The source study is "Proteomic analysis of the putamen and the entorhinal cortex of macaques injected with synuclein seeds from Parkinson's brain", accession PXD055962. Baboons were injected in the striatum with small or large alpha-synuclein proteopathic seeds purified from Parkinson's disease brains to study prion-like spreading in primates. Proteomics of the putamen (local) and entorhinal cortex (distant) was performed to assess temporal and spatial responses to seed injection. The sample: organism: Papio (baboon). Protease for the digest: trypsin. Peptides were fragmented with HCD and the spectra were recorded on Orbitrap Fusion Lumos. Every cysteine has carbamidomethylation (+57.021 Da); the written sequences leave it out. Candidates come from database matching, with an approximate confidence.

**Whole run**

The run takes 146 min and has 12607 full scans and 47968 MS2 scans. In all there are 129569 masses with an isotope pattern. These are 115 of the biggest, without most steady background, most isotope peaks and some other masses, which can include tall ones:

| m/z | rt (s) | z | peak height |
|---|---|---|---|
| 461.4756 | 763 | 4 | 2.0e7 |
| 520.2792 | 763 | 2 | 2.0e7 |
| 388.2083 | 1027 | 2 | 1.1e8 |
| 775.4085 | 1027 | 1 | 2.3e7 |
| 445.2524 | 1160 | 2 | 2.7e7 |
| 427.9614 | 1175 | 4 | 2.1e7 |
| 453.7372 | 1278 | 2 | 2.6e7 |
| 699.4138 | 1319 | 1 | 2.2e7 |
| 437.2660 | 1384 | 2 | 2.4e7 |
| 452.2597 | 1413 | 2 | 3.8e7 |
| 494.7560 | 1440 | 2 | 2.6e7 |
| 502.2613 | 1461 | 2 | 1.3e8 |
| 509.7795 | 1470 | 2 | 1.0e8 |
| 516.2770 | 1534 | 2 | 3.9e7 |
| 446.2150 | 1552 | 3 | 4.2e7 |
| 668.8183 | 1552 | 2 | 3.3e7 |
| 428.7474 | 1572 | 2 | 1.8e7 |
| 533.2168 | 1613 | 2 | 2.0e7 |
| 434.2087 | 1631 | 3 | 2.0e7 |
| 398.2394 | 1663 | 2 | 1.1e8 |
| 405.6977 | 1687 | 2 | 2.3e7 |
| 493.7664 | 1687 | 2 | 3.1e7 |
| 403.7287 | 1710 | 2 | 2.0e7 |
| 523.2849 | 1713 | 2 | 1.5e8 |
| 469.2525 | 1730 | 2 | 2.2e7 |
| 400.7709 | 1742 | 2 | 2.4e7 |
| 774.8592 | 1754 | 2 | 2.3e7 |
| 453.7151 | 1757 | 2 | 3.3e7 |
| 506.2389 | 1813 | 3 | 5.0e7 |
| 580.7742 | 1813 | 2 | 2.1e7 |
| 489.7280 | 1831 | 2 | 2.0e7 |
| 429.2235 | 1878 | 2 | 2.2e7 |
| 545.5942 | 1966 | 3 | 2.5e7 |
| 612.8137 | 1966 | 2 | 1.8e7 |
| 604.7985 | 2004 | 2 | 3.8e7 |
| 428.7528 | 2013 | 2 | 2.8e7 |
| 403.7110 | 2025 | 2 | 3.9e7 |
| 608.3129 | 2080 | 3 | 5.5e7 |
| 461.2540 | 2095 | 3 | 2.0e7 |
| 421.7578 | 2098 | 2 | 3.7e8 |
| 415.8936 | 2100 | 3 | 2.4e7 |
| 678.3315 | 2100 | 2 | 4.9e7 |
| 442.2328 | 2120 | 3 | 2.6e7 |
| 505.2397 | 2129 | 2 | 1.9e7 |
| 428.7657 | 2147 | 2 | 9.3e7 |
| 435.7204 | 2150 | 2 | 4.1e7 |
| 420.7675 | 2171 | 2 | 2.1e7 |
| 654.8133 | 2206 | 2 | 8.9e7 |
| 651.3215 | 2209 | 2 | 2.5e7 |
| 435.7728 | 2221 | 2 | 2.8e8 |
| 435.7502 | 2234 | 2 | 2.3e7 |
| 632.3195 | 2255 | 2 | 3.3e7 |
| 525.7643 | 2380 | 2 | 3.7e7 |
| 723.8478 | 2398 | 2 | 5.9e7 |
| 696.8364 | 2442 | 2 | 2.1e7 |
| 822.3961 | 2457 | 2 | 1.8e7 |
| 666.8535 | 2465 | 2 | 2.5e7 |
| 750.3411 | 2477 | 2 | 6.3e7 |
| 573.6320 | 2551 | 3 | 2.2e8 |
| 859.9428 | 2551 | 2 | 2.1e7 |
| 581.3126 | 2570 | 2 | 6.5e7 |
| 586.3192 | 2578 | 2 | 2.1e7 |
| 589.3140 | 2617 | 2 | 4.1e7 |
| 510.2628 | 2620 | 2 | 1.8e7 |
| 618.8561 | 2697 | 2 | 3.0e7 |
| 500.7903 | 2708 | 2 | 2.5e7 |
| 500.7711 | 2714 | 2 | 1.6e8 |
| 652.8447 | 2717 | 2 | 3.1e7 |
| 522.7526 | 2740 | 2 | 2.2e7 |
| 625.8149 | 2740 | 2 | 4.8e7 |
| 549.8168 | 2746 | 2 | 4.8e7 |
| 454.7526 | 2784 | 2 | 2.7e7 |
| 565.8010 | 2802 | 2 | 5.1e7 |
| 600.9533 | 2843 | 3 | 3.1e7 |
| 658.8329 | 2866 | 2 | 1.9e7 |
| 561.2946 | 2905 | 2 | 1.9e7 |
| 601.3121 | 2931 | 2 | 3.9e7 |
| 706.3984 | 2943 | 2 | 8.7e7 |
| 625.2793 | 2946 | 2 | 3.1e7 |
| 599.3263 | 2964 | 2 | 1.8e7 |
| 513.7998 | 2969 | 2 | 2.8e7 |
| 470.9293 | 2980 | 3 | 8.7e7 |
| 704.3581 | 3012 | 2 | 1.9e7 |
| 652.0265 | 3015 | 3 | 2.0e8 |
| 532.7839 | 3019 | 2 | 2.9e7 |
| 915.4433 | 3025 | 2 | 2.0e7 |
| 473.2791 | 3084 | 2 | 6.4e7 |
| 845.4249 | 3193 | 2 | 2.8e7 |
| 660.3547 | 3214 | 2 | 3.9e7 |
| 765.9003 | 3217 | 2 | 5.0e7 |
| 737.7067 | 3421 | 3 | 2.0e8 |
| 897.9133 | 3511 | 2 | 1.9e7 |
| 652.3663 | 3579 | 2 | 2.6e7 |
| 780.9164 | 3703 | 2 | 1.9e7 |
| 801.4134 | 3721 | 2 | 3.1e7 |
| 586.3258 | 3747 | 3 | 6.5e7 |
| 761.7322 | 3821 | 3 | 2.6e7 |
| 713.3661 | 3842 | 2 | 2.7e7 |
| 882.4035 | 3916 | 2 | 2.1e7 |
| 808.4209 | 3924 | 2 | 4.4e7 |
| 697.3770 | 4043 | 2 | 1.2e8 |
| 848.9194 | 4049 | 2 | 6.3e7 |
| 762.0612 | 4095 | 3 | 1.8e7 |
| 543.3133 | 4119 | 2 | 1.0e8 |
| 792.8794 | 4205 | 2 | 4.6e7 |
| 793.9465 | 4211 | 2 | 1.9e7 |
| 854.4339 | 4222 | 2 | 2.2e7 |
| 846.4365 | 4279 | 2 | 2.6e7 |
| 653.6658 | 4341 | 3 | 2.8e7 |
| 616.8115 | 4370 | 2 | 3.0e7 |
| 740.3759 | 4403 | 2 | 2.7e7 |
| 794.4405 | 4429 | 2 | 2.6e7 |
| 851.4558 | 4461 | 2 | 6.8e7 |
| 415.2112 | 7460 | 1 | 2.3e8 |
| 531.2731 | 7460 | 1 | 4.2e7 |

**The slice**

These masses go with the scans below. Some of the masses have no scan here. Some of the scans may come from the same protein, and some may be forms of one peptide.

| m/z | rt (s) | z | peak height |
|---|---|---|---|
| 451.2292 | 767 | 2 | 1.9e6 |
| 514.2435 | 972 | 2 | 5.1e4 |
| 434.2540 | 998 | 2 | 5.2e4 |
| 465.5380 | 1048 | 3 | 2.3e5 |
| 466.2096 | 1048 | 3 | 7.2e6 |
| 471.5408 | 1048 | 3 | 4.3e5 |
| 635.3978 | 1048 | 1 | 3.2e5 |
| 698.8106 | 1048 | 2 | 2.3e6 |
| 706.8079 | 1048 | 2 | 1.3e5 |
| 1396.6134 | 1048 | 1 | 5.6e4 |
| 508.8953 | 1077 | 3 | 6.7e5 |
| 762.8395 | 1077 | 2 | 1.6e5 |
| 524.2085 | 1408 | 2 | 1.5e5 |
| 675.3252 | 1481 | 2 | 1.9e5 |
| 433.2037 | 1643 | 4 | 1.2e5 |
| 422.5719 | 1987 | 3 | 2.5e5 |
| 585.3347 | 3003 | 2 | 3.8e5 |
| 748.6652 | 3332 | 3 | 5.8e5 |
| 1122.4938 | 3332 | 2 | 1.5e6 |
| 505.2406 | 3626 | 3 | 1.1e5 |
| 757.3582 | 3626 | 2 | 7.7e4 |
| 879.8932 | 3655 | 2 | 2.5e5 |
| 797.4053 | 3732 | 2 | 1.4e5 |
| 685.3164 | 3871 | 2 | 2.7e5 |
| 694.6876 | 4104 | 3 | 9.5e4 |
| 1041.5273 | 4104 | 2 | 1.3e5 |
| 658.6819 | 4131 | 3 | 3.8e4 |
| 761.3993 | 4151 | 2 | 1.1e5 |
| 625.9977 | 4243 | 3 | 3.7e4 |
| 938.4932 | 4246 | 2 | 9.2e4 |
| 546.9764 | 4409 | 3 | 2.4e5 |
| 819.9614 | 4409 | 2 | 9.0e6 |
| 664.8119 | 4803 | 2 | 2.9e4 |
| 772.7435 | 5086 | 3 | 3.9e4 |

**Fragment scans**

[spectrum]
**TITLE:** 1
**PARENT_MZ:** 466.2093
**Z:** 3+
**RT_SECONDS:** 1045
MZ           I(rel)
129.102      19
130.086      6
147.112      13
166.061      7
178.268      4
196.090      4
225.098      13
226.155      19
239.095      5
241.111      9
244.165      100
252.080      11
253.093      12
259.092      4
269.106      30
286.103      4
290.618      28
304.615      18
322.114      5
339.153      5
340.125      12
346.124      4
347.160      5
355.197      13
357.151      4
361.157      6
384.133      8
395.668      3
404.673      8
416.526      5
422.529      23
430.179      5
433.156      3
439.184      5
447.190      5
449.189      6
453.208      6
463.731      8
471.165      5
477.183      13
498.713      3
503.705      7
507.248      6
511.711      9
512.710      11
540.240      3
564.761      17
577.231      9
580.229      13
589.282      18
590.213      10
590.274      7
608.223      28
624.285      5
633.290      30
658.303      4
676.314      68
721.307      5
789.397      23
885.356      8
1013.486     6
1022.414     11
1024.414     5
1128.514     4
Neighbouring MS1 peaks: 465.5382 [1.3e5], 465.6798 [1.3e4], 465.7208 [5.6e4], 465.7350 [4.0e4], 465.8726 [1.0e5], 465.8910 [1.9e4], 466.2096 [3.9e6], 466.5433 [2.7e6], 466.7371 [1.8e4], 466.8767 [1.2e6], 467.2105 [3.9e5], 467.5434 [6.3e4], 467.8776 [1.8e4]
Matched peaks: y1 +K = 147.112, y2 +P = 244.165, y5 +SEE = 589.282, y6 +S = 676.314, y7 +L = 789.397, y8^2+ +H = 463.731, y9 +S = 1013.486, y9^2+ = 507.248, y10 +D = 1128.514, y10^2+ = 564.761, y11^2+ +H = 633.290, y11^3+ = 422.529, b2 +MH = 269.106, b3 +D = 384.133, b4 +S = 471.165, b5 +H = 608.223, b5^2+ = 304.615, b6 +L = 721.307, b6^2+ = 361.157, b7^2+ +S = 404.673, b9 +SE = 1024.414, b9^2+ = 512.710, b10^2+ +E = 577.231, y1-H2O = 129.102, y1-NH3 = 130.086, y2-H2O = 226.155, y3-H2O = 355.197, y6-H2O = 658.303, y11-H2O^2+ = 624.285, b5-H2O = 590.213, b7-H2O^2+ = 395.668, b8-H2O^2+ = 439.184, b9-H2O^2+ = 503.705, a2 = 241.111, a5 = 580.229, internal SH = 225.098, internal HD = 253.093, internal EE = 259.092, internal HDS-H2O = 322.114, internal HDS = 340.125, internal SEE = 346.124, internal SSEE = 433.156, internal DSHL = 453.208, internal HDSH = 477.183
Putative IDs:
1. MHDSHLSSEEPK 99%
Source protein: Amino acid transporter (SLC1A2, A0A2I3LZQ5, Papio anubis)

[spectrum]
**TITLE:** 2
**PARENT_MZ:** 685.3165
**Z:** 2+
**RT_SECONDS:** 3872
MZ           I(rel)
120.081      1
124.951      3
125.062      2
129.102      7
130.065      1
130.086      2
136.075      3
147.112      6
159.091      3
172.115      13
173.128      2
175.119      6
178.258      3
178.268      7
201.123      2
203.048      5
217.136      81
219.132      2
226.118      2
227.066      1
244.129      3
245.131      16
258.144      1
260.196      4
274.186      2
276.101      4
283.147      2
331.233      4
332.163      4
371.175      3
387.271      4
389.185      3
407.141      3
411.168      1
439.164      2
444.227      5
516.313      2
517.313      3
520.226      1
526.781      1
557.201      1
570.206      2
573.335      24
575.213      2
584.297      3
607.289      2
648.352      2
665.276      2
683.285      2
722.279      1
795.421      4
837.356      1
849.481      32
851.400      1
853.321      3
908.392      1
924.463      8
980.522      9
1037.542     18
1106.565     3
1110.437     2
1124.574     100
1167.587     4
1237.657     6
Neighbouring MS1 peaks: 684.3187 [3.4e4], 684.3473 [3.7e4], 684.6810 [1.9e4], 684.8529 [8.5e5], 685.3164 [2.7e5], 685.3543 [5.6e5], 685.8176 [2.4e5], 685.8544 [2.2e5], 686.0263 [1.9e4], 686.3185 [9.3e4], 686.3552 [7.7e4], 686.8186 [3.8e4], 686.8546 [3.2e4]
Matched peaks: y1 +K = 147.112, y2 +L = 260.196, y3 +A = 331.233, y4 +W = 517.313, y5 +M = 648.352, y6 +F = 795.421, y7 +E = 924.463, y8^2+ +K = 526.781, y9 +D = 1167.587, y9^2+ = 584.297, b1 +[Acetyl]-C = 203.048, b4 +DKE = 575.213, b5 +F = 722.279, b6 +M = 853.321, b8 +WA = 1110.437, y1-H2O = 129.102, y1-NH3 = 130.086, b4-H2O = 557.201, Imm-F = 120.081, Imm-W = 159.091
Putative IDs:
1. [Acetyl]-CDKEFMWALK 90%
Source protein: Myotrophin (MTPN, A0A8I5NKW7, Papio anubis)
Likely interfering peptide: MISGMYLGEIVR, 2+, precursor 684.85. Ions: y1 = 175.119, b2 = 245.131, y2 = 274.186, b3 = 332.163, y3 = 387.271, b4 = 389.185, y4 = 516.313, b5 = 520.226, y5 = 573.335, b6 = 683.285, y7 = 849.481, y8 = 980.522, y9 = 1037.542, y10 = 1124.574, y11 = 1237.657

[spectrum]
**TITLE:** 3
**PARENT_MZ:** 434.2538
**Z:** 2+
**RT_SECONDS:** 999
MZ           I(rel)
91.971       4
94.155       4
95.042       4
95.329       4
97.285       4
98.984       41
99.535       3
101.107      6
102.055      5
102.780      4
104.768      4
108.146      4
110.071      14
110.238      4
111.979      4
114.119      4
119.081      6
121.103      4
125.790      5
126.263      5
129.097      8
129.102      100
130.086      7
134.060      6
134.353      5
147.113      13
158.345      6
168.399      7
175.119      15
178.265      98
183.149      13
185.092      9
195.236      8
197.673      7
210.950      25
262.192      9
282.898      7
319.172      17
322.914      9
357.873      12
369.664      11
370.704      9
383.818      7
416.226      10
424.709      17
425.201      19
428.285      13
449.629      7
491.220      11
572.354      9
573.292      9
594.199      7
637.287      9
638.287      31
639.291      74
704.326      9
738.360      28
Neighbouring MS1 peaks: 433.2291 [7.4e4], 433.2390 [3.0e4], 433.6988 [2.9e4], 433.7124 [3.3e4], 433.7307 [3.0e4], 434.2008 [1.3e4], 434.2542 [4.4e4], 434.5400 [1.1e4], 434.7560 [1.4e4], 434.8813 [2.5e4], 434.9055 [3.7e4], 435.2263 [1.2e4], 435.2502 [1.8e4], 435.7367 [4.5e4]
Matched peaks: no assignments
Putative IDs: unidentified

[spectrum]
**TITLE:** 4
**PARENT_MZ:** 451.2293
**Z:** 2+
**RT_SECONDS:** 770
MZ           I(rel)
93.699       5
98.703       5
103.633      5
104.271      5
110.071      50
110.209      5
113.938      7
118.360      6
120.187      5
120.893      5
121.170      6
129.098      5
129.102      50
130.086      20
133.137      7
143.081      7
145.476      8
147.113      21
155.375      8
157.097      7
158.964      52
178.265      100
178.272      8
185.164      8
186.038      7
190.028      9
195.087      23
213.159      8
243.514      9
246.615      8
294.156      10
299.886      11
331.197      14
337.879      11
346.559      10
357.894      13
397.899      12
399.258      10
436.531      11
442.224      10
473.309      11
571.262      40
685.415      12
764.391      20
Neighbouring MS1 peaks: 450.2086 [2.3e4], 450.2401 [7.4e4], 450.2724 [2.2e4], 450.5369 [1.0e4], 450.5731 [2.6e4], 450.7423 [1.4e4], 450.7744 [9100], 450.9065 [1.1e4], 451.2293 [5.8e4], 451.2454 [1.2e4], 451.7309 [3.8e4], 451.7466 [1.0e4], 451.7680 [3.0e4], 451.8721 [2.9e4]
Matched peaks: y1 +K = 147.113, y3 +PS = 331.197, y7 = 764.391, b2 +HG = 195.087, b3 +V = 294.156, b5 +YN = 571.262, y1-H2O = 129.102, y1-NH3 = 130.086, precursor-H2O^2+ = 442.224, Imm-H = 110.071
Putative IDs:
1. HGVYNPSK 99%
Source protein: Malate dehydrogenase (MDH2, A0A096NA99, Papio anubis)

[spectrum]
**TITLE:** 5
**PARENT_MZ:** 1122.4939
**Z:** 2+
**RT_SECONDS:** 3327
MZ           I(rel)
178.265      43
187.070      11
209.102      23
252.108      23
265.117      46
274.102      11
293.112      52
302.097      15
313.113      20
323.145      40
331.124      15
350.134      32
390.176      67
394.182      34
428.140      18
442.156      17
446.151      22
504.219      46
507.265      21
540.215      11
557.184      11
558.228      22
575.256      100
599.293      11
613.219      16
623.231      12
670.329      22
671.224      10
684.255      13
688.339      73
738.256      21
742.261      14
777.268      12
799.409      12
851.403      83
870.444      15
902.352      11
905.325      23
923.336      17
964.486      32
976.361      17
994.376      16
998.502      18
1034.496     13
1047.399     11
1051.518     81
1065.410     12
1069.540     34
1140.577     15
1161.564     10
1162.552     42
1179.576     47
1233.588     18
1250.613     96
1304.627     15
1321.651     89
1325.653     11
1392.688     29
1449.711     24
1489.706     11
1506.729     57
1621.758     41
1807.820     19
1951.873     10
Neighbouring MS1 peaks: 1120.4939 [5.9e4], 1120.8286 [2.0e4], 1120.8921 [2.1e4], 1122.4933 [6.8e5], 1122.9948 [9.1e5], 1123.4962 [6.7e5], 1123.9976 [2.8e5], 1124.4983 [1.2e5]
Matched peaks: y3 +HAY = 390.176, y4 +N = 504.219, y5 +A = 575.256, y6 +I = 688.339, y7 +Y = 851.403, y8 +L = 964.486, y9 +S = 1051.518, y10 +Q = 1179.576, y11 +A = 1250.613, y12 +A = 1321.651, y13 +A = 1392.688, y14 +G = 1449.711, y15 +G = 1506.729, y16 +D = 1621.758, y18 +GE = 1807.820, y20 +GS = 1951.873, b2 +YE = 293.112, b3 +G = 350.134, b6 +SGE = 623.231, b7 +D = 738.256, b10 +GGA = 923.336, b11 +A = 994.376, b12 +A = 1065.410, y5-NH3 = 558.228, y9-NH3 = 1034.496, y10-H2O = 1161.564, y10-NH3 = 1162.552, y11-NH3 = 1233.588, y12-NH3 = 1304.627, y15-NH3 = 1489.706, b8-H2O = 777.268, b10-H2O = 905.325, b11-H2O = 976.361, b12-H2O = 1047.399, a2 = 265.117, internal EG = 187.070, internal HA = 209.102, internal NH = 252.108, internal EGS = 274.102, internal GED = 302.097, internal ANH = 323.145, internal EGSG = 331.124, internal ANHA = 394.182
Putative IDs:
1. YEGSGEDGGAAAQSLYIANHAY 99%
Source protein: Fructose-bisphosphate aldolase (ALDOC, A0A096P398, Papio anubis)

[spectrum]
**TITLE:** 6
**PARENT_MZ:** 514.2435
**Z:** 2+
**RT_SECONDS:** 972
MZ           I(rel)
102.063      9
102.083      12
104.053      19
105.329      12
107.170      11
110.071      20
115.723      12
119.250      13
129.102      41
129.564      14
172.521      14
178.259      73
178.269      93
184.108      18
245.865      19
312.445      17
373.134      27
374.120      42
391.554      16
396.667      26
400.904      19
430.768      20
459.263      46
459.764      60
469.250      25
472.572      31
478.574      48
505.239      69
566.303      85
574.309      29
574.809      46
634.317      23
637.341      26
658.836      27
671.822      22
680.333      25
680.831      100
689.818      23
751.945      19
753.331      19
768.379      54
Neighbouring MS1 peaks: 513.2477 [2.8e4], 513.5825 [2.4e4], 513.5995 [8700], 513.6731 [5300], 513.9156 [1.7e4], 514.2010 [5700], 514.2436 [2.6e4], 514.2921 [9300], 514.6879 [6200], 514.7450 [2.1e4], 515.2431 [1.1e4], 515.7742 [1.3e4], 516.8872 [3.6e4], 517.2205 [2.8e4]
Matched peaks: y4 = 469.250, y5 +P = 566.303, y6 +A = 637.341, y7 +M = 768.379, y1-H2O = 129.102, b3-H2O = 373.134, b3-NH3 = 374.120, b7-H2O^2+ = 396.667, precursor-H2O^2+ = 505.239, Imm-M = 104.053, Imm-H = 110.071
Putative IDs:
1. QMMAPHNAK 99%
Source protein: ATP synthase subunit a (ATP6, K9MVJ5, Papio anubis)

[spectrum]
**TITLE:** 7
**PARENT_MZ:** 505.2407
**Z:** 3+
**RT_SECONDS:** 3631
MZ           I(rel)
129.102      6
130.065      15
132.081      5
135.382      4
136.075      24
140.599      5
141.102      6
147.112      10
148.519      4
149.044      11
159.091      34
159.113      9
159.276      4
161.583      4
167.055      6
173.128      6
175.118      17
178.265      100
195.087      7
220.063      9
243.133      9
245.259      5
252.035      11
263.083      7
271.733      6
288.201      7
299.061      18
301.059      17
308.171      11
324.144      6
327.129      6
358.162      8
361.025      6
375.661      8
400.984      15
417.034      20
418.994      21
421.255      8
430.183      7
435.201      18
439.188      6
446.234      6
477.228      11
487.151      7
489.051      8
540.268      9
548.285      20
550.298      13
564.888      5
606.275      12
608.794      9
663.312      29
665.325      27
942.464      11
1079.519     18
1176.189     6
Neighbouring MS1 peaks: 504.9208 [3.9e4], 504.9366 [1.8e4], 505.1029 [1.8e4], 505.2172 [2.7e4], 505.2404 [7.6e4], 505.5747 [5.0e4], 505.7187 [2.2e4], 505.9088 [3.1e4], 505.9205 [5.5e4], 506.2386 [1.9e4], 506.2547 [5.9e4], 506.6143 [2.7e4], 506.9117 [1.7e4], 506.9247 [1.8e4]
Matched peaks: y1 +R = 175.118, y3 +ME = 435.201, y4 +L = 548.285, y5 +D = 663.312, b2 +HG = 195.087, b3 +I = 308.171, b4 +I = 421.255, b5 +E = 550.298, b6 +D = 665.325, b9 +WDL = 1079.519, internal IED = 358.162, Imm-W = 159.091
Putative IDs:
1. HGIIEDWDLMER 99%
Source protein: Actin related protein 3B (A0A2I3M7K2, Papio anubis)

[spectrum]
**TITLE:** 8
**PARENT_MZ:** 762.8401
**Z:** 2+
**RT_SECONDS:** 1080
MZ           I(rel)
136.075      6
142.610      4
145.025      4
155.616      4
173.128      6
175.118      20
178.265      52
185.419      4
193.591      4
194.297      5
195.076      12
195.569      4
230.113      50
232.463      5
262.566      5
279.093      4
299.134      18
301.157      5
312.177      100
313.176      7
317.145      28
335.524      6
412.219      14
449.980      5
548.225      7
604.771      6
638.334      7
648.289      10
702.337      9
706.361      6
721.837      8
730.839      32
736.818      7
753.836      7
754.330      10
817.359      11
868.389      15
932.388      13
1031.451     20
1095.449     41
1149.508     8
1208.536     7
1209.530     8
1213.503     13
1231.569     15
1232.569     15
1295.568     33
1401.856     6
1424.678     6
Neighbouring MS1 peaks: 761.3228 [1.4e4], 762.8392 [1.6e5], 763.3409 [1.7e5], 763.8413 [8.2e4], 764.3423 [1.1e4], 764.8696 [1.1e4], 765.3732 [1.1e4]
Matched peaks: y1 +R = 175.118, y2 +H = 312.177, y5 +M[Oxidation]KN[Deamidated] = 702.337, y6 +D = 817.359, y7 +D = 932.388, y8 +Y = 1095.449, y8^2+ = 548.225, y9 +I = 1208.536, y9^2+ = 604.771, y10 +S = 1295.568, y10^2+ = 648.289, b2 +TQ = 230.113, b3 +S = 317.145, b10 = 1213.503, y5-CH4SO = 638.334, y7-CH4SO = 868.389, y8-CH4SO = 1031.451, y10-CH4SO = 1231.569, b3-H2O = 299.134, b4-H2O = 412.219, b10-CH4SO = 1149.508, precursor-CH4SO^2+ = 730.839, precursor-H2O^2+ = 753.836, precursor-NH3^2+ = 754.330, Imm-Y = 136.075, y9 13C = 1209.530, y10-CH4SO 13C = 1232.569
Putative IDs:
1. TQSIYDDM[Oxidation]KN[Deamidated]HR 99%
Source protein: Amino acid transporter (SLC1A2, A0A2I3LZQ5, Papio anubis)

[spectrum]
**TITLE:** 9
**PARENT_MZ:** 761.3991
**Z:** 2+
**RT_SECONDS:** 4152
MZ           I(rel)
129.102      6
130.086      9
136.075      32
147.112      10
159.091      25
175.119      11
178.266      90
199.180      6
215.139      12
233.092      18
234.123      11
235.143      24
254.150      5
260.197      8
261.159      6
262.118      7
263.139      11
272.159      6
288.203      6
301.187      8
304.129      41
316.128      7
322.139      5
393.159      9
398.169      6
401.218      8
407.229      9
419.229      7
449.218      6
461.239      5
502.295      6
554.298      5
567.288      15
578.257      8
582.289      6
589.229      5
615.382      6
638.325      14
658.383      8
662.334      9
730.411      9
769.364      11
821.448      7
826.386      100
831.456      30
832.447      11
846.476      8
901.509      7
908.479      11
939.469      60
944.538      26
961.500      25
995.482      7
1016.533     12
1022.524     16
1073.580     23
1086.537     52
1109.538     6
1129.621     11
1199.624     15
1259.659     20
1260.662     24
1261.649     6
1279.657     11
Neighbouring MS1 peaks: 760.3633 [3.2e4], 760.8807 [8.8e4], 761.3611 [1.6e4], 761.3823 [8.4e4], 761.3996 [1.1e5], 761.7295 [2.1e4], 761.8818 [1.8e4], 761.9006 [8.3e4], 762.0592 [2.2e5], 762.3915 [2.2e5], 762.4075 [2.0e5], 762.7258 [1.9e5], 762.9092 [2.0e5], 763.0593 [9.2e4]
Matched peaks: y1 +K = 147.112, y2 +I = 260.197, y4 +NQ = 502.295, y5 +L = 615.382, y6 +D = 730.411, y7 +T = 831.456, y8 +L = 944.538, y9 +E = 1073.580, y10 +W = 1259.659, b2 +VY = 263.139, b3 +W = 449.218, b4 +E = 578.257, y1-H2O = 129.102, y1-NH3 = 130.086, y7-H2O^2+ = 407.229, a2 = 235.143, Imm-Y = 136.075, Imm-W = 159.091, y10 13C = 1260.662
Putative IDs:
1. VYWELTDLNQIK 99%
Source protein: Integrin alpha FG-GAP repeat containing 1 (ITFG1, A0A096NI37, Papio anubis)

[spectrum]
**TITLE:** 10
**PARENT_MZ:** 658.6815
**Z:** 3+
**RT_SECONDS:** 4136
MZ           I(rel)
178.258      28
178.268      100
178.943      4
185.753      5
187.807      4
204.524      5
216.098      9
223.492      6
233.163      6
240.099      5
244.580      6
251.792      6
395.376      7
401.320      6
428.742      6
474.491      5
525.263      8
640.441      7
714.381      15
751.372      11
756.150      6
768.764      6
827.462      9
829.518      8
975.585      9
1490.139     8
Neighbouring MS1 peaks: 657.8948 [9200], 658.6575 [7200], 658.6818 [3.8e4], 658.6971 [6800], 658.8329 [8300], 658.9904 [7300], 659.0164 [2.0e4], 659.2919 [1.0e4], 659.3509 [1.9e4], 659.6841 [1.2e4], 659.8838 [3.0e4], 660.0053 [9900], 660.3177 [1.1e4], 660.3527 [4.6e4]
Matched peaks: y6 = 714.381, y7 +L = 827.462, b7 = 751.372
Putative IDs:
1. LHNGELSPEAVLFTYVGK 60%
Source protein: Fatty-acid amide hydrolase 1 (FAAH, A0A096NXR0, Papio anubis), if the peptide is right

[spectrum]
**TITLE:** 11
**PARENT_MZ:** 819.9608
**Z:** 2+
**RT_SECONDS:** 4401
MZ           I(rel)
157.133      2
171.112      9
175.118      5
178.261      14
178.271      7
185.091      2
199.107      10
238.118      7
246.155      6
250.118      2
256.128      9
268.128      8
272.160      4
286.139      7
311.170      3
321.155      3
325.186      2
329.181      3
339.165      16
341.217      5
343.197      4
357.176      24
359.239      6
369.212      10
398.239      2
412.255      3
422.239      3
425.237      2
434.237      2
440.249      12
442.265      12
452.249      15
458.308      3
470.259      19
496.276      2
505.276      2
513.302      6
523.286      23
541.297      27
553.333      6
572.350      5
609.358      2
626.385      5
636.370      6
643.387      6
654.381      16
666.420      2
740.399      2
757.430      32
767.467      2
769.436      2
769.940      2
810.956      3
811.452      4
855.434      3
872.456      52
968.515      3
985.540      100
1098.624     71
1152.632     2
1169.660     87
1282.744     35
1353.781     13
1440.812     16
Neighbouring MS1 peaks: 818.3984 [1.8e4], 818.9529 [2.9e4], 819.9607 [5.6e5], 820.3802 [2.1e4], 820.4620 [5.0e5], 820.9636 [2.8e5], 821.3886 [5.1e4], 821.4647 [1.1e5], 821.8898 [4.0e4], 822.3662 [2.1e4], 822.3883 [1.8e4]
Matched peaks: y1 +R = 175.118, y2 +A = 246.155, y3 +L = 359.239, y4 +V = 458.308, y5 +N = 572.350, y6 +A = 643.387, y7 +N = 757.430, y8 +D = 872.456, y9 +L = 985.540, y10 +I = 1098.624, y11 +A = 1169.660, y12 +L = 1282.744, y13 +A = 1353.781, y14 +S = 1440.812, y15^2+ +P = 769.436, b2 +TP = 199.107, b3 +S = 286.139, b4 +A = 357.176, b5 +L = 470.259, b6 +A = 541.297, b7 +I = 654.381, b8 +L = 767.467, y7-NH3 = 740.399, y8-NH3 = 855.434, y9-NH3 = 968.515, y11-NH3 = 1152.632, b3-H2O = 268.128, b4-H2O = 339.165, b5-H2O = 452.249, b6-H2O = 523.286, b7-H2O = 636.370, a2 = 171.112, a4 = 329.181, a5 = 442.265, a6 = 513.302, a7 = 626.385, precursor-H2O^2+ = 810.956, precursor-NH3^2+ = 811.452, internal PS = 185.091, internal PSA-H2O = 238.118, internal PSA = 256.128, internal SAL = 272.160, internal SALA = 343.197, internal PSAL = 369.212, internal ANVL = 398.239, internal PSALA = 440.249, internal PSALAI = 553.333, y15^2+ 13C = 769.940
Putative IDs:
1. TPSALAILDNANVLAR 99%
Source protein: Fructose-bisphosphate aldolase (ALDOC, A0A096P398, Papio anubis)

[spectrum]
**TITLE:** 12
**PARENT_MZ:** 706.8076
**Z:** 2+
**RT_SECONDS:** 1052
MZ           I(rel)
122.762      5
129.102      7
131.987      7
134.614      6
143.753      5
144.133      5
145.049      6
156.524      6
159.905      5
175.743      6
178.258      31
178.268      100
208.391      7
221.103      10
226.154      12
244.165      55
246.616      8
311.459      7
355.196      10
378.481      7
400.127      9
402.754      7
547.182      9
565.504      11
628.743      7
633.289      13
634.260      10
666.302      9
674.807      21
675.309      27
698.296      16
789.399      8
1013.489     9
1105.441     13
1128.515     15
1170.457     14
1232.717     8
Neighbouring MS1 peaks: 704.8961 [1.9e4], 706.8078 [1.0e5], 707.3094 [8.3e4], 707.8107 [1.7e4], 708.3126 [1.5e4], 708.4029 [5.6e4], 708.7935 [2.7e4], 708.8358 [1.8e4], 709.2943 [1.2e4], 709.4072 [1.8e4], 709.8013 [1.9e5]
Compared with scan 1, the neutral mass is about 15.99 Da heavier. Shared peaks include that scan's y2, y7, y9, y10 and y11^2+. Moved by the same mass: that scan's b3 to 400.127.
Matched peaks: y2 +PK = 244.165, y7 = 789.399, y9 +SH = 1013.489, y10 +D = 1128.515, y11^2+ +H = 633.289, b3 +M[Oxidation]HD = 400.127, y1-H2O = 129.102, y2-H2O = 226.154, y3-H2O = 355.196, b2-CH4SO = 221.103, precursor-CH4SO^2+ = 674.807, precursor-NH3^2+ = 698.296, precursor-CH4SO^2+ 13C = 675.309
Putative IDs:
1. M[Oxidation]HDSHLSSEEPK 90%
Source protein: Amino acid transporter (SLC1A2, A0A2I3LZQ5, Papio anubis)

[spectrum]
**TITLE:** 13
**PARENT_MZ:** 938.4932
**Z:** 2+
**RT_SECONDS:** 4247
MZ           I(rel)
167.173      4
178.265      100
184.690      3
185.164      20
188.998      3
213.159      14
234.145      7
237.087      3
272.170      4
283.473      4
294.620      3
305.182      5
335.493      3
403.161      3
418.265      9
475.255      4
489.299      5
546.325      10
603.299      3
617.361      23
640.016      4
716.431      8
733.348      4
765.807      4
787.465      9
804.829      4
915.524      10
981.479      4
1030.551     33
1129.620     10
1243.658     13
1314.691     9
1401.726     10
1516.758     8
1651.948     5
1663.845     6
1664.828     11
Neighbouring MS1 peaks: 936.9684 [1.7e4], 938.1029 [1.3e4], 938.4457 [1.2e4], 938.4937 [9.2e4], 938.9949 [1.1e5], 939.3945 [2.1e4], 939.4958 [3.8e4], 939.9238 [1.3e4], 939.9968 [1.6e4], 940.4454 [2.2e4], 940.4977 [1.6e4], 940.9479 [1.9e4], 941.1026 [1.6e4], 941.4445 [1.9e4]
Matched peaks: y2 +SK = 234.145, y3 +A = 305.182, y4 +L = 418.265, y5 +A = 489.299, y6 +G = 546.325, y7 +A = 617.361, y8 +V = 716.431, y9 +A = 787.465, y10 +Q = 915.524, y11 +D = 1030.551, y12 +V = 1129.620, y13 +N = 1243.658, y14 +A = 1314.691, y15 +S = 1401.726, y16 +D = 1516.758, b2 +IV = 213.159, b4 +FD = 475.255, a2 = 185.164
Putative IDs:
1. IVFDSANVDQAVAGALASK 99%
Source protein: Succinate-semialdehyde dehydrogenase (ALDH5A1, A0A096NLC1, Papio anubis)

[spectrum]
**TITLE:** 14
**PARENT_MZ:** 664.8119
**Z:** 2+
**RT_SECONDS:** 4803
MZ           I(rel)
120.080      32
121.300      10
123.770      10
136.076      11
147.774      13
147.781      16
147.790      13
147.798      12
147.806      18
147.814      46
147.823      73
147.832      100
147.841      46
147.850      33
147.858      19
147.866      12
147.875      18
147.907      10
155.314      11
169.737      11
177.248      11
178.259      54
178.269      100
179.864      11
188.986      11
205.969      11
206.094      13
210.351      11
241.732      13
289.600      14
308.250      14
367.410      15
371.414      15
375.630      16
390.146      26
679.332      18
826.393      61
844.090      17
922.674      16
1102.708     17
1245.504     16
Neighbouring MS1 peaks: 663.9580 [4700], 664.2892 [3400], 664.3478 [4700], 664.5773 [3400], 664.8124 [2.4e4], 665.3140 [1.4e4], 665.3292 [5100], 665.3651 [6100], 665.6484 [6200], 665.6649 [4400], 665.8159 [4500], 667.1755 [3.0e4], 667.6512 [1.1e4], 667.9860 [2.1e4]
Matched peaks: y6 = 679.332, y7 +F = 826.393, b3 +[Gln->pyro-Glu]-QFM = 390.146, Imm-F = 120.080
Putative IDs:
1. [Gln->pyro-Glu]-QFMIFTQSSEK 90%
Source protein: DCN1-like protein (DCUN1D1, A0A2I3NDE2, Papio anubis)

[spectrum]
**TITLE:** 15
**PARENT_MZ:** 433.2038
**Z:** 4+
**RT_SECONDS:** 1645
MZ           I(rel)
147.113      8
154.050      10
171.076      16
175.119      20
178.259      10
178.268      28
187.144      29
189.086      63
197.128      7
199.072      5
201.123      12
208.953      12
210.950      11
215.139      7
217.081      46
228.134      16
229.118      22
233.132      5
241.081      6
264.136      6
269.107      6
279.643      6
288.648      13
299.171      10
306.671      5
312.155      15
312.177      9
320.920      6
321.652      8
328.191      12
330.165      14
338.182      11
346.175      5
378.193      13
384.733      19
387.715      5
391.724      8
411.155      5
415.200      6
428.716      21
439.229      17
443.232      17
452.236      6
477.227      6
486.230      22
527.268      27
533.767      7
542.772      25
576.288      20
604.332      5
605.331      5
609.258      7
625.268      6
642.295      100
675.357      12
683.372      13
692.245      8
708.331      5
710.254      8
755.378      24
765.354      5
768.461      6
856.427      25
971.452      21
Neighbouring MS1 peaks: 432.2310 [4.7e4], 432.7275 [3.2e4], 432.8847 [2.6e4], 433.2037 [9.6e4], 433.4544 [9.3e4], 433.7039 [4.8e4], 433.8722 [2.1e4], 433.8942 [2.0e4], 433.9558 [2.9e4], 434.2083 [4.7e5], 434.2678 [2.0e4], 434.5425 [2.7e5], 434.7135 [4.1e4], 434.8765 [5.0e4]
Matched peaks: y1 +R = 175.119, y2 +Y = 338.182, y3 +T = 439.229, y4 +H = 576.288, y4^2+ = 288.648, y5 +V = 675.357, y6^2+ +V = 387.715, y7^2+ +E = 452.236, y4-H2O^2+ = 279.643, y7-H2O^2+ = 443.232, b2-H2O = 241.081, b6-H2O = 710.254
Putative IDs:
1. EEMHSNVEVVHTYR 99%
Source protein: Protein NDRG2 (NDRG1, A0A2I3LE60, Papio anubis)

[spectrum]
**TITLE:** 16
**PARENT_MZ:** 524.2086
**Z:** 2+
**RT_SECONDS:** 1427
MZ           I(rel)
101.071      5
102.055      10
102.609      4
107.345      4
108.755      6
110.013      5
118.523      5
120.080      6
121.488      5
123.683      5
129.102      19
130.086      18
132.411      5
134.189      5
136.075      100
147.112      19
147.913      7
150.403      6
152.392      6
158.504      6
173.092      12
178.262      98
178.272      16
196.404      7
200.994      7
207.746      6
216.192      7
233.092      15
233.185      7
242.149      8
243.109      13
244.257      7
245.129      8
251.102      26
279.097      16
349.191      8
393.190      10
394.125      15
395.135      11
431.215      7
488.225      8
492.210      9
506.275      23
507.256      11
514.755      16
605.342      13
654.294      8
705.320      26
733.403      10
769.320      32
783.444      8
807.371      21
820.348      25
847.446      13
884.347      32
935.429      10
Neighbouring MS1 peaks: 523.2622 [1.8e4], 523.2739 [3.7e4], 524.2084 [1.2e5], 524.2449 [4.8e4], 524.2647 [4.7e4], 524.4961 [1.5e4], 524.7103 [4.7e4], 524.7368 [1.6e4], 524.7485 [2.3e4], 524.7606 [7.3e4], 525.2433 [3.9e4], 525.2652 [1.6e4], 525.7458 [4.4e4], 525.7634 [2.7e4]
Matched peaks: y1 +K = 147.112, y3 +AM = 349.191, y5 +AS = 507.256, y6 +M[Oxidation] = 654.294, y7 +D = 769.320, y8 +D = 884.347, b2 +YD = 279.097, b3 +D = 394.125, y1-H2O = 129.102, y1-NH3 = 130.086, y5-H2O^2+ = 245.129, y7-CH4SO = 705.320, y8-CH4SO = 820.348, a2 = 251.102, precursor-CH4SO^2+ = 492.210, Imm-Y = 136.075
Putative IDs:
1. YDDM[Oxidation]ASAMK 98%
Source protein: Tyrosine 3-monooxygenase/tryptophan 5-monooxygenase activation protein eta (YWHAH, A9CB38, Papio anubis)

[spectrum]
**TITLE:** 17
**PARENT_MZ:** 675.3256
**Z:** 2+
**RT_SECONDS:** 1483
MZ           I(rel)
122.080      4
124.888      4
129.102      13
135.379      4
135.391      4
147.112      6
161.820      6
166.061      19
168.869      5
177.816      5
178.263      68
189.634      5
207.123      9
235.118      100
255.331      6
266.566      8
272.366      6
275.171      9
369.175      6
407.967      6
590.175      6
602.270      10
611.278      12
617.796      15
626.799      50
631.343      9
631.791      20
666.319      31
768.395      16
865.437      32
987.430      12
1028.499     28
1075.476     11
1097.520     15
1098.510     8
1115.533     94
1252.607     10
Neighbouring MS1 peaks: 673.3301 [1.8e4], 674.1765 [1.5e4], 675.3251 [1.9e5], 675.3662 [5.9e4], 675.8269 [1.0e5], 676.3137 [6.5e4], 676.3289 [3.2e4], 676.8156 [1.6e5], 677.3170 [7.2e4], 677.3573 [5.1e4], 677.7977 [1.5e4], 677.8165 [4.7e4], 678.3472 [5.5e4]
Matched peaks: y1 +K = 147.112, y2 +Q = 275.171, y8 = 865.437, y9 +Y = 1028.499, y10 +S = 1115.533, y11^2+ +H = 626.799, b2 +PH = 235.118, b10 = 1075.476, b11^2+ +Q = 602.270, y1-H2O = 129.102, y10-H2O = 1097.520, y10-NH3 = 1098.510, y11-H2O^2+ = 617.796, a2 = 207.123, precursor-H2O^2+ = 666.319
Putative IDs:
1. PHSYPALSAEQK plus a sodium ion in place of a proton (+21.982 Da), site not determined 90%
Source protein: Fructose-bisphosphate aldolase (ALDOC, A0A096P398, Papio anubis)

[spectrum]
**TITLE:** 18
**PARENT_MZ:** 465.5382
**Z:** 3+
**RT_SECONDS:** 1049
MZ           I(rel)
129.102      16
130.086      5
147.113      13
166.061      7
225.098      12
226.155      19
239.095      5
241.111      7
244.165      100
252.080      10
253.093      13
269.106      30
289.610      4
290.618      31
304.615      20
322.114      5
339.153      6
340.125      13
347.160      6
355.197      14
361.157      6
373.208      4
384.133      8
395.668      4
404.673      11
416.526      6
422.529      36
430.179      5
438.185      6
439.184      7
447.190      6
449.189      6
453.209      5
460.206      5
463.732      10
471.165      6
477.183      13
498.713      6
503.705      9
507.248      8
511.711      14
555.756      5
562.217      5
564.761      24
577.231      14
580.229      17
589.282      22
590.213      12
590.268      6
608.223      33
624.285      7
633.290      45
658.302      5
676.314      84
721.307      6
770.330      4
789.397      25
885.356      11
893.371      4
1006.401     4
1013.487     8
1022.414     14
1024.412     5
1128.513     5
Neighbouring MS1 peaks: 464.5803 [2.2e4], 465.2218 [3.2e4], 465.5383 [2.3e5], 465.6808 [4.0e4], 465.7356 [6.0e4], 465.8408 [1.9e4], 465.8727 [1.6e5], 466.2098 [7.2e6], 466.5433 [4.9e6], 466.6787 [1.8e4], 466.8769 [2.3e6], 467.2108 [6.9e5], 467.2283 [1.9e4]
Matched peaks: no assignments
Putative IDs: no peptide assigned

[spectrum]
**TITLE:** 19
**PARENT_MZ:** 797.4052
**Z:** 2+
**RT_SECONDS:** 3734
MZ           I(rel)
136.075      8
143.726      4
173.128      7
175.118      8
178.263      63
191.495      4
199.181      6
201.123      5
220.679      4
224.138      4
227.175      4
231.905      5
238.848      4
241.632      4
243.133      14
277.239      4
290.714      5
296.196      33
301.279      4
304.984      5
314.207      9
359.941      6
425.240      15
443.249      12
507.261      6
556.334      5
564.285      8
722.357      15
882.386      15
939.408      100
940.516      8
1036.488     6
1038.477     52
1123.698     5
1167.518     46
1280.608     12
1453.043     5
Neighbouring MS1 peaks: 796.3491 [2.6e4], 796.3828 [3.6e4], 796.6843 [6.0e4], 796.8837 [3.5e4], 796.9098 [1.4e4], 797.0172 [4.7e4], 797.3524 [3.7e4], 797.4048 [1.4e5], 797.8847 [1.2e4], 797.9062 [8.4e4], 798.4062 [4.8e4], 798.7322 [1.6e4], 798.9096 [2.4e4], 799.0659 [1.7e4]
Matched peaks: y1 +R = 175.118, y4 +ANF = 507.261, y5 +G = 564.285, y7 +GT = 722.357, y8 +C = 882.386, y9 +G = 939.408, y10 +V = 1038.477, y11 +E = 1167.518, y12 +L = 1280.608, b2 +LS = 201.123, b3 +L = 314.207, b5 +LE = 556.334, b3-H2O = 296.196, a2 = 173.128, internal LL-CO = 199.181, internal LL = 227.175, internal LE = 243.133, internal SLLE = 443.249
Putative IDs:
1. LSLLEVGCGTGANFR 99%
Source protein: Thiol methyltransferase 1A (TMT1A, A0A096MQ06, Papio anubis)

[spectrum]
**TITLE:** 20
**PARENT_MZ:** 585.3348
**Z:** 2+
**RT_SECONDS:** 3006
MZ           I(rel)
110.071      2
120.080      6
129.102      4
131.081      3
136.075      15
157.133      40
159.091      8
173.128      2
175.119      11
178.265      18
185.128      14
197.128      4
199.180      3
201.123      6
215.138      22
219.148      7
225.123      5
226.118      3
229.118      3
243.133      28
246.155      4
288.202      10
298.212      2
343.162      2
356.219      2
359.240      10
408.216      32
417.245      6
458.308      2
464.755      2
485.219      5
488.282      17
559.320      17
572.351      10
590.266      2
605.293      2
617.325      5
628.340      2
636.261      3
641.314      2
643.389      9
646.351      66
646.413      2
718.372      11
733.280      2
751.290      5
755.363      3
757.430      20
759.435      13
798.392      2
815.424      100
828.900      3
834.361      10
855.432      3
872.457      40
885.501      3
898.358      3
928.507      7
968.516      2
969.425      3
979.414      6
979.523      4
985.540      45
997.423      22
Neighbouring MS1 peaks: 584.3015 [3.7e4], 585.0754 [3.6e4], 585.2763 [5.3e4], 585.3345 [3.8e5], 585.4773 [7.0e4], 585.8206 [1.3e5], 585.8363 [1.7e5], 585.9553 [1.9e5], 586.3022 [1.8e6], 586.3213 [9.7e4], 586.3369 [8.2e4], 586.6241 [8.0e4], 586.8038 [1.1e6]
Relative to scan 11, this peptide measures about 469.25 Da lighter. The peaks in common include that scan's y2, y3, y4, y5, y6, y7, y8 and y9. Shifted by that mass: scan 11's b7 to 185.128 (b2 here), b8 to 298.212 (b3 here).
Matched peaks: y1 +R = 175.119, y2 +A = 246.155, y3 +L = 359.240, y4 +V = 458.308, y5 +N = 572.351, y6 +A = 643.389, y7 +N = 757.430, y8 +D = 872.457, y9 +L = 985.540, b2 +AI = 185.128, b3 +L = 298.212, y8-NH3 = 855.432, y9-NH3 = 968.516, a2 = 157.133, internal LDN = 343.162
Putative IDs:
1. AILDNANVLAR 99%
Source protein: Fructose-bisphosphate aldolase (ALDOC, A0A096P398, Papio anubis)

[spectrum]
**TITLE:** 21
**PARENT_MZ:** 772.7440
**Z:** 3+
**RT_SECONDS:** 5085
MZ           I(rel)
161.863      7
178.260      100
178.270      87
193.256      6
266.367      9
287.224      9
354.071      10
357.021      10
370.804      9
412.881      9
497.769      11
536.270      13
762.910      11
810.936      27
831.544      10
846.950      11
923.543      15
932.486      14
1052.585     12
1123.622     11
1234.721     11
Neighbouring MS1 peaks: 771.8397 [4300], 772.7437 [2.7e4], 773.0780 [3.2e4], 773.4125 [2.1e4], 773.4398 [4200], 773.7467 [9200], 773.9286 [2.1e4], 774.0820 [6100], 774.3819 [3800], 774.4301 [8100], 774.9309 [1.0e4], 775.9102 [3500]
Matched peaks: y8 = 923.543, y9 +E = 1052.585, y10 +A = 1123.622, y15^2+ = 810.936, b5-H2O = 536.270
Putative IDs:
1. [Gln->pyro-Glu]-QDLLTAAPASEIAEGLNLHTIR 60%
Source protein: ADP-ribosylation factor-like protein 3 (ARL3, A0A2I3NGP0, Papio anubis), if the peptide is right

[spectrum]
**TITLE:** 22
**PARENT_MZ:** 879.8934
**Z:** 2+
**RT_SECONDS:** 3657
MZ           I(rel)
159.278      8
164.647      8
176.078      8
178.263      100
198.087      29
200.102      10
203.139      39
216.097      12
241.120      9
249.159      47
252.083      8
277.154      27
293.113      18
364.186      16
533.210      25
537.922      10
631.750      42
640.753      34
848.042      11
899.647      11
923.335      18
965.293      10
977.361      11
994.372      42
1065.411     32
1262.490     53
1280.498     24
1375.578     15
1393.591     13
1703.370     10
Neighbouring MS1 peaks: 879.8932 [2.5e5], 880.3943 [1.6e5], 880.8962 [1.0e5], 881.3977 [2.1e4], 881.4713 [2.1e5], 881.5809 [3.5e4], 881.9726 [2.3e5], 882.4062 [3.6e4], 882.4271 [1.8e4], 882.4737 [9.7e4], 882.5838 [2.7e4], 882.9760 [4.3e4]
Against scan 5, the neutral mass is about 485.20 Da lighter. Recurring here: scan 5's b2, b10, b11 and b12. Shifted by that mass: that scan's y6 to 203.139 (y2 here).
Matched peaks: y2 +IA = 203.139, b2 +YE = 293.113, b10 = 923.335, b11 +A = 994.372, b12 +A = 1065.411, b14 +QS = 1280.498, b15 +L = 1393.591, b14-H2O = 1262.490, b15-H2O = 1375.578, internal GAA = 200.102, internal SLY = 364.186
Putative IDs:
1. YEGSGEDGGAAAQSLYIA 90%
Source protein: Fructose-bisphosphate aldolase (ALDOC, A0A096P398, Papio anubis)

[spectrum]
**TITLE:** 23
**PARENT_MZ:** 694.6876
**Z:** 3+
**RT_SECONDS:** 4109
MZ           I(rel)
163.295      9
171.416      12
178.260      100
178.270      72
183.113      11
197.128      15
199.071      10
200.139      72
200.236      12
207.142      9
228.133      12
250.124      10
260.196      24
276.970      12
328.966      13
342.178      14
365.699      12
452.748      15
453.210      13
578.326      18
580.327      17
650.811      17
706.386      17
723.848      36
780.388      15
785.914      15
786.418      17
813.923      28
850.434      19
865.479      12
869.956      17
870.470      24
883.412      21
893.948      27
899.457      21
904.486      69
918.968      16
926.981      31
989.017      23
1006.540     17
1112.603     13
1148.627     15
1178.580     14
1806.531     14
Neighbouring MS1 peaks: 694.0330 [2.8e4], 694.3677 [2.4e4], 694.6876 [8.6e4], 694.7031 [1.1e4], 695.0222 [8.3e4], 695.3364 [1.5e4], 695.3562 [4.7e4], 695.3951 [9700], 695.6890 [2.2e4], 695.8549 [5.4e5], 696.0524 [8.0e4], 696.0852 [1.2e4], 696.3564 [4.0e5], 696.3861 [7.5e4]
Matched peaks: y2 +IK = 260.196, y5 +GFN = 578.326, y6 +Q = 706.386, y8 +PT = 904.486, y8^2+ = 452.748, y14^2+ = 785.914, y15^2+ +E = 850.434, y16^2+ +S = 893.948, a2 = 197.128, internal DISH = 453.210, y14^2+ 13C = 786.418
Putative IDs:
1. [Gln->pyro-Glu]-QLASEDISHITPTQGFNIK 90%
Source protein: ADP-ribosylation factor-like protein 3 (ARL3, A0A2I3NGP0, Papio anubis)

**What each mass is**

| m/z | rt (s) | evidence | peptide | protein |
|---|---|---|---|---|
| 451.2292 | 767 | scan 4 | HGVYNPSK | MDH2 |
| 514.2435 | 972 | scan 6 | QMMAPHNAK | ATP6 |
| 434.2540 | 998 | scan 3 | unknown | - |
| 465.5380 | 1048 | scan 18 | unknown | - |
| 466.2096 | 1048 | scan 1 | MHDSHLSSEEPK | SLC1A2 |
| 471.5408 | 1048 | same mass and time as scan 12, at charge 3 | M[Oxidation]HDSHLSSEEPK | SLC1A2 |
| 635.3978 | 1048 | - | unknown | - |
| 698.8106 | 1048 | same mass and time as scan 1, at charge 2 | MHDSHLSSEEPK | SLC1A2 |
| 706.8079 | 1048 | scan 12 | M[Oxidation]HDSHLSSEEPK | SLC1A2 |
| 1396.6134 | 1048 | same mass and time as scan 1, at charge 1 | MHDSHLSSEEPK | SLC1A2 |
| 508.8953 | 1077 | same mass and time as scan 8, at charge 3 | TQSIYDDM[Oxidation]KN[Deamidated]HR | SLC1A2 |
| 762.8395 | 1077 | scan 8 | TQSIYDDM[Oxidation]KN[Deamidated]HR | SLC1A2 |
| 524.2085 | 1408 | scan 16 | YDDM[Oxidation]ASAMK | YWHAH |
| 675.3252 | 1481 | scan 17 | PHSYPALSAEQK, carrying a sodium ion in place of a proton (+21.982 Da) at an undetermined site | ALDOC |
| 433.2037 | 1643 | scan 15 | EEMHSNVEVVHTYR | NDRG1 |
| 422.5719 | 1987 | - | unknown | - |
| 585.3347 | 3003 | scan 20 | AILDNANVLAR | ALDOC |
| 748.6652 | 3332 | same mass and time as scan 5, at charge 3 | YEGSGEDGGAAAQSLYIANHAY | ALDOC |
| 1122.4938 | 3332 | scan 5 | YEGSGEDGGAAAQSLYIANHAY | ALDOC |
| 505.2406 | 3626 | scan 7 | HGIIEDWDLMER | Actin related protein 3B (A0A2I3M7K2) |
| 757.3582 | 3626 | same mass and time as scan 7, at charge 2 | HGIIEDWDLMER | Actin related protein 3B (A0A2I3M7K2) |
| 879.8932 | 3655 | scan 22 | YEGSGEDGGAAAQSLYIA | ALDOC |
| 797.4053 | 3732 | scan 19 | LSLLEVGCGTGANFR | TMT1A |
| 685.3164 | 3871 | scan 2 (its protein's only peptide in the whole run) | [Acetyl]-CDKEFMWALK | MTPN (rests on one peptide) |
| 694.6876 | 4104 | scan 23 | [Gln->pyro-Glu]-QLASEDISHITPTQGFNIK | ARL3 |
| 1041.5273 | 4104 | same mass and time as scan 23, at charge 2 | [Gln->pyro-Glu]-QLASEDISHITPTQGFNIK | ARL3 |
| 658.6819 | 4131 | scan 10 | LHNGELSPEAVLFTYVGK (uncertain) | FAAH, if the peptide is right |
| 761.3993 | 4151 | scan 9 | VYWELTDLNQIK | ITFG1 |
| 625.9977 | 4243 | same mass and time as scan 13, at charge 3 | IVFDSANVDQAVAGALASK | ALDH5A1 |
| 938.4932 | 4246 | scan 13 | IVFDSANVDQAVAGALASK | ALDH5A1 |
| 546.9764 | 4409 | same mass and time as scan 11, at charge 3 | TPSALAILDNANVLAR | ALDOC |
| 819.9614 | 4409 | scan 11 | TPSALAILDNANVLAR | ALDOC |
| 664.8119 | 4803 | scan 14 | [Gln->pyro-Glu]-QFMIFTQSSEK | DCUN1D1 |
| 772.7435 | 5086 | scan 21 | [Gln->pyro-Glu]-QDLLTAAPASEIAEGLNLHTIR (uncertain) | ARL3, if the peptide is right |

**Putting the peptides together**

- Scans 1, 8 and 12: 2 peptides of Amino acid transporter (SLC1A2, A0A2I3LZQ5, Papio anubis). These scans cover residues 18-29 and 519-530 of its 574 residues.
- Scans 5, 11, 17, 20 and 22: 5 peptides of Fructose-bisphosphate aldolase (ALDOC, A0A096P398, Papio anubis). These scans cover residues 2-13, 158-173 and 343-364 of its 364 residues.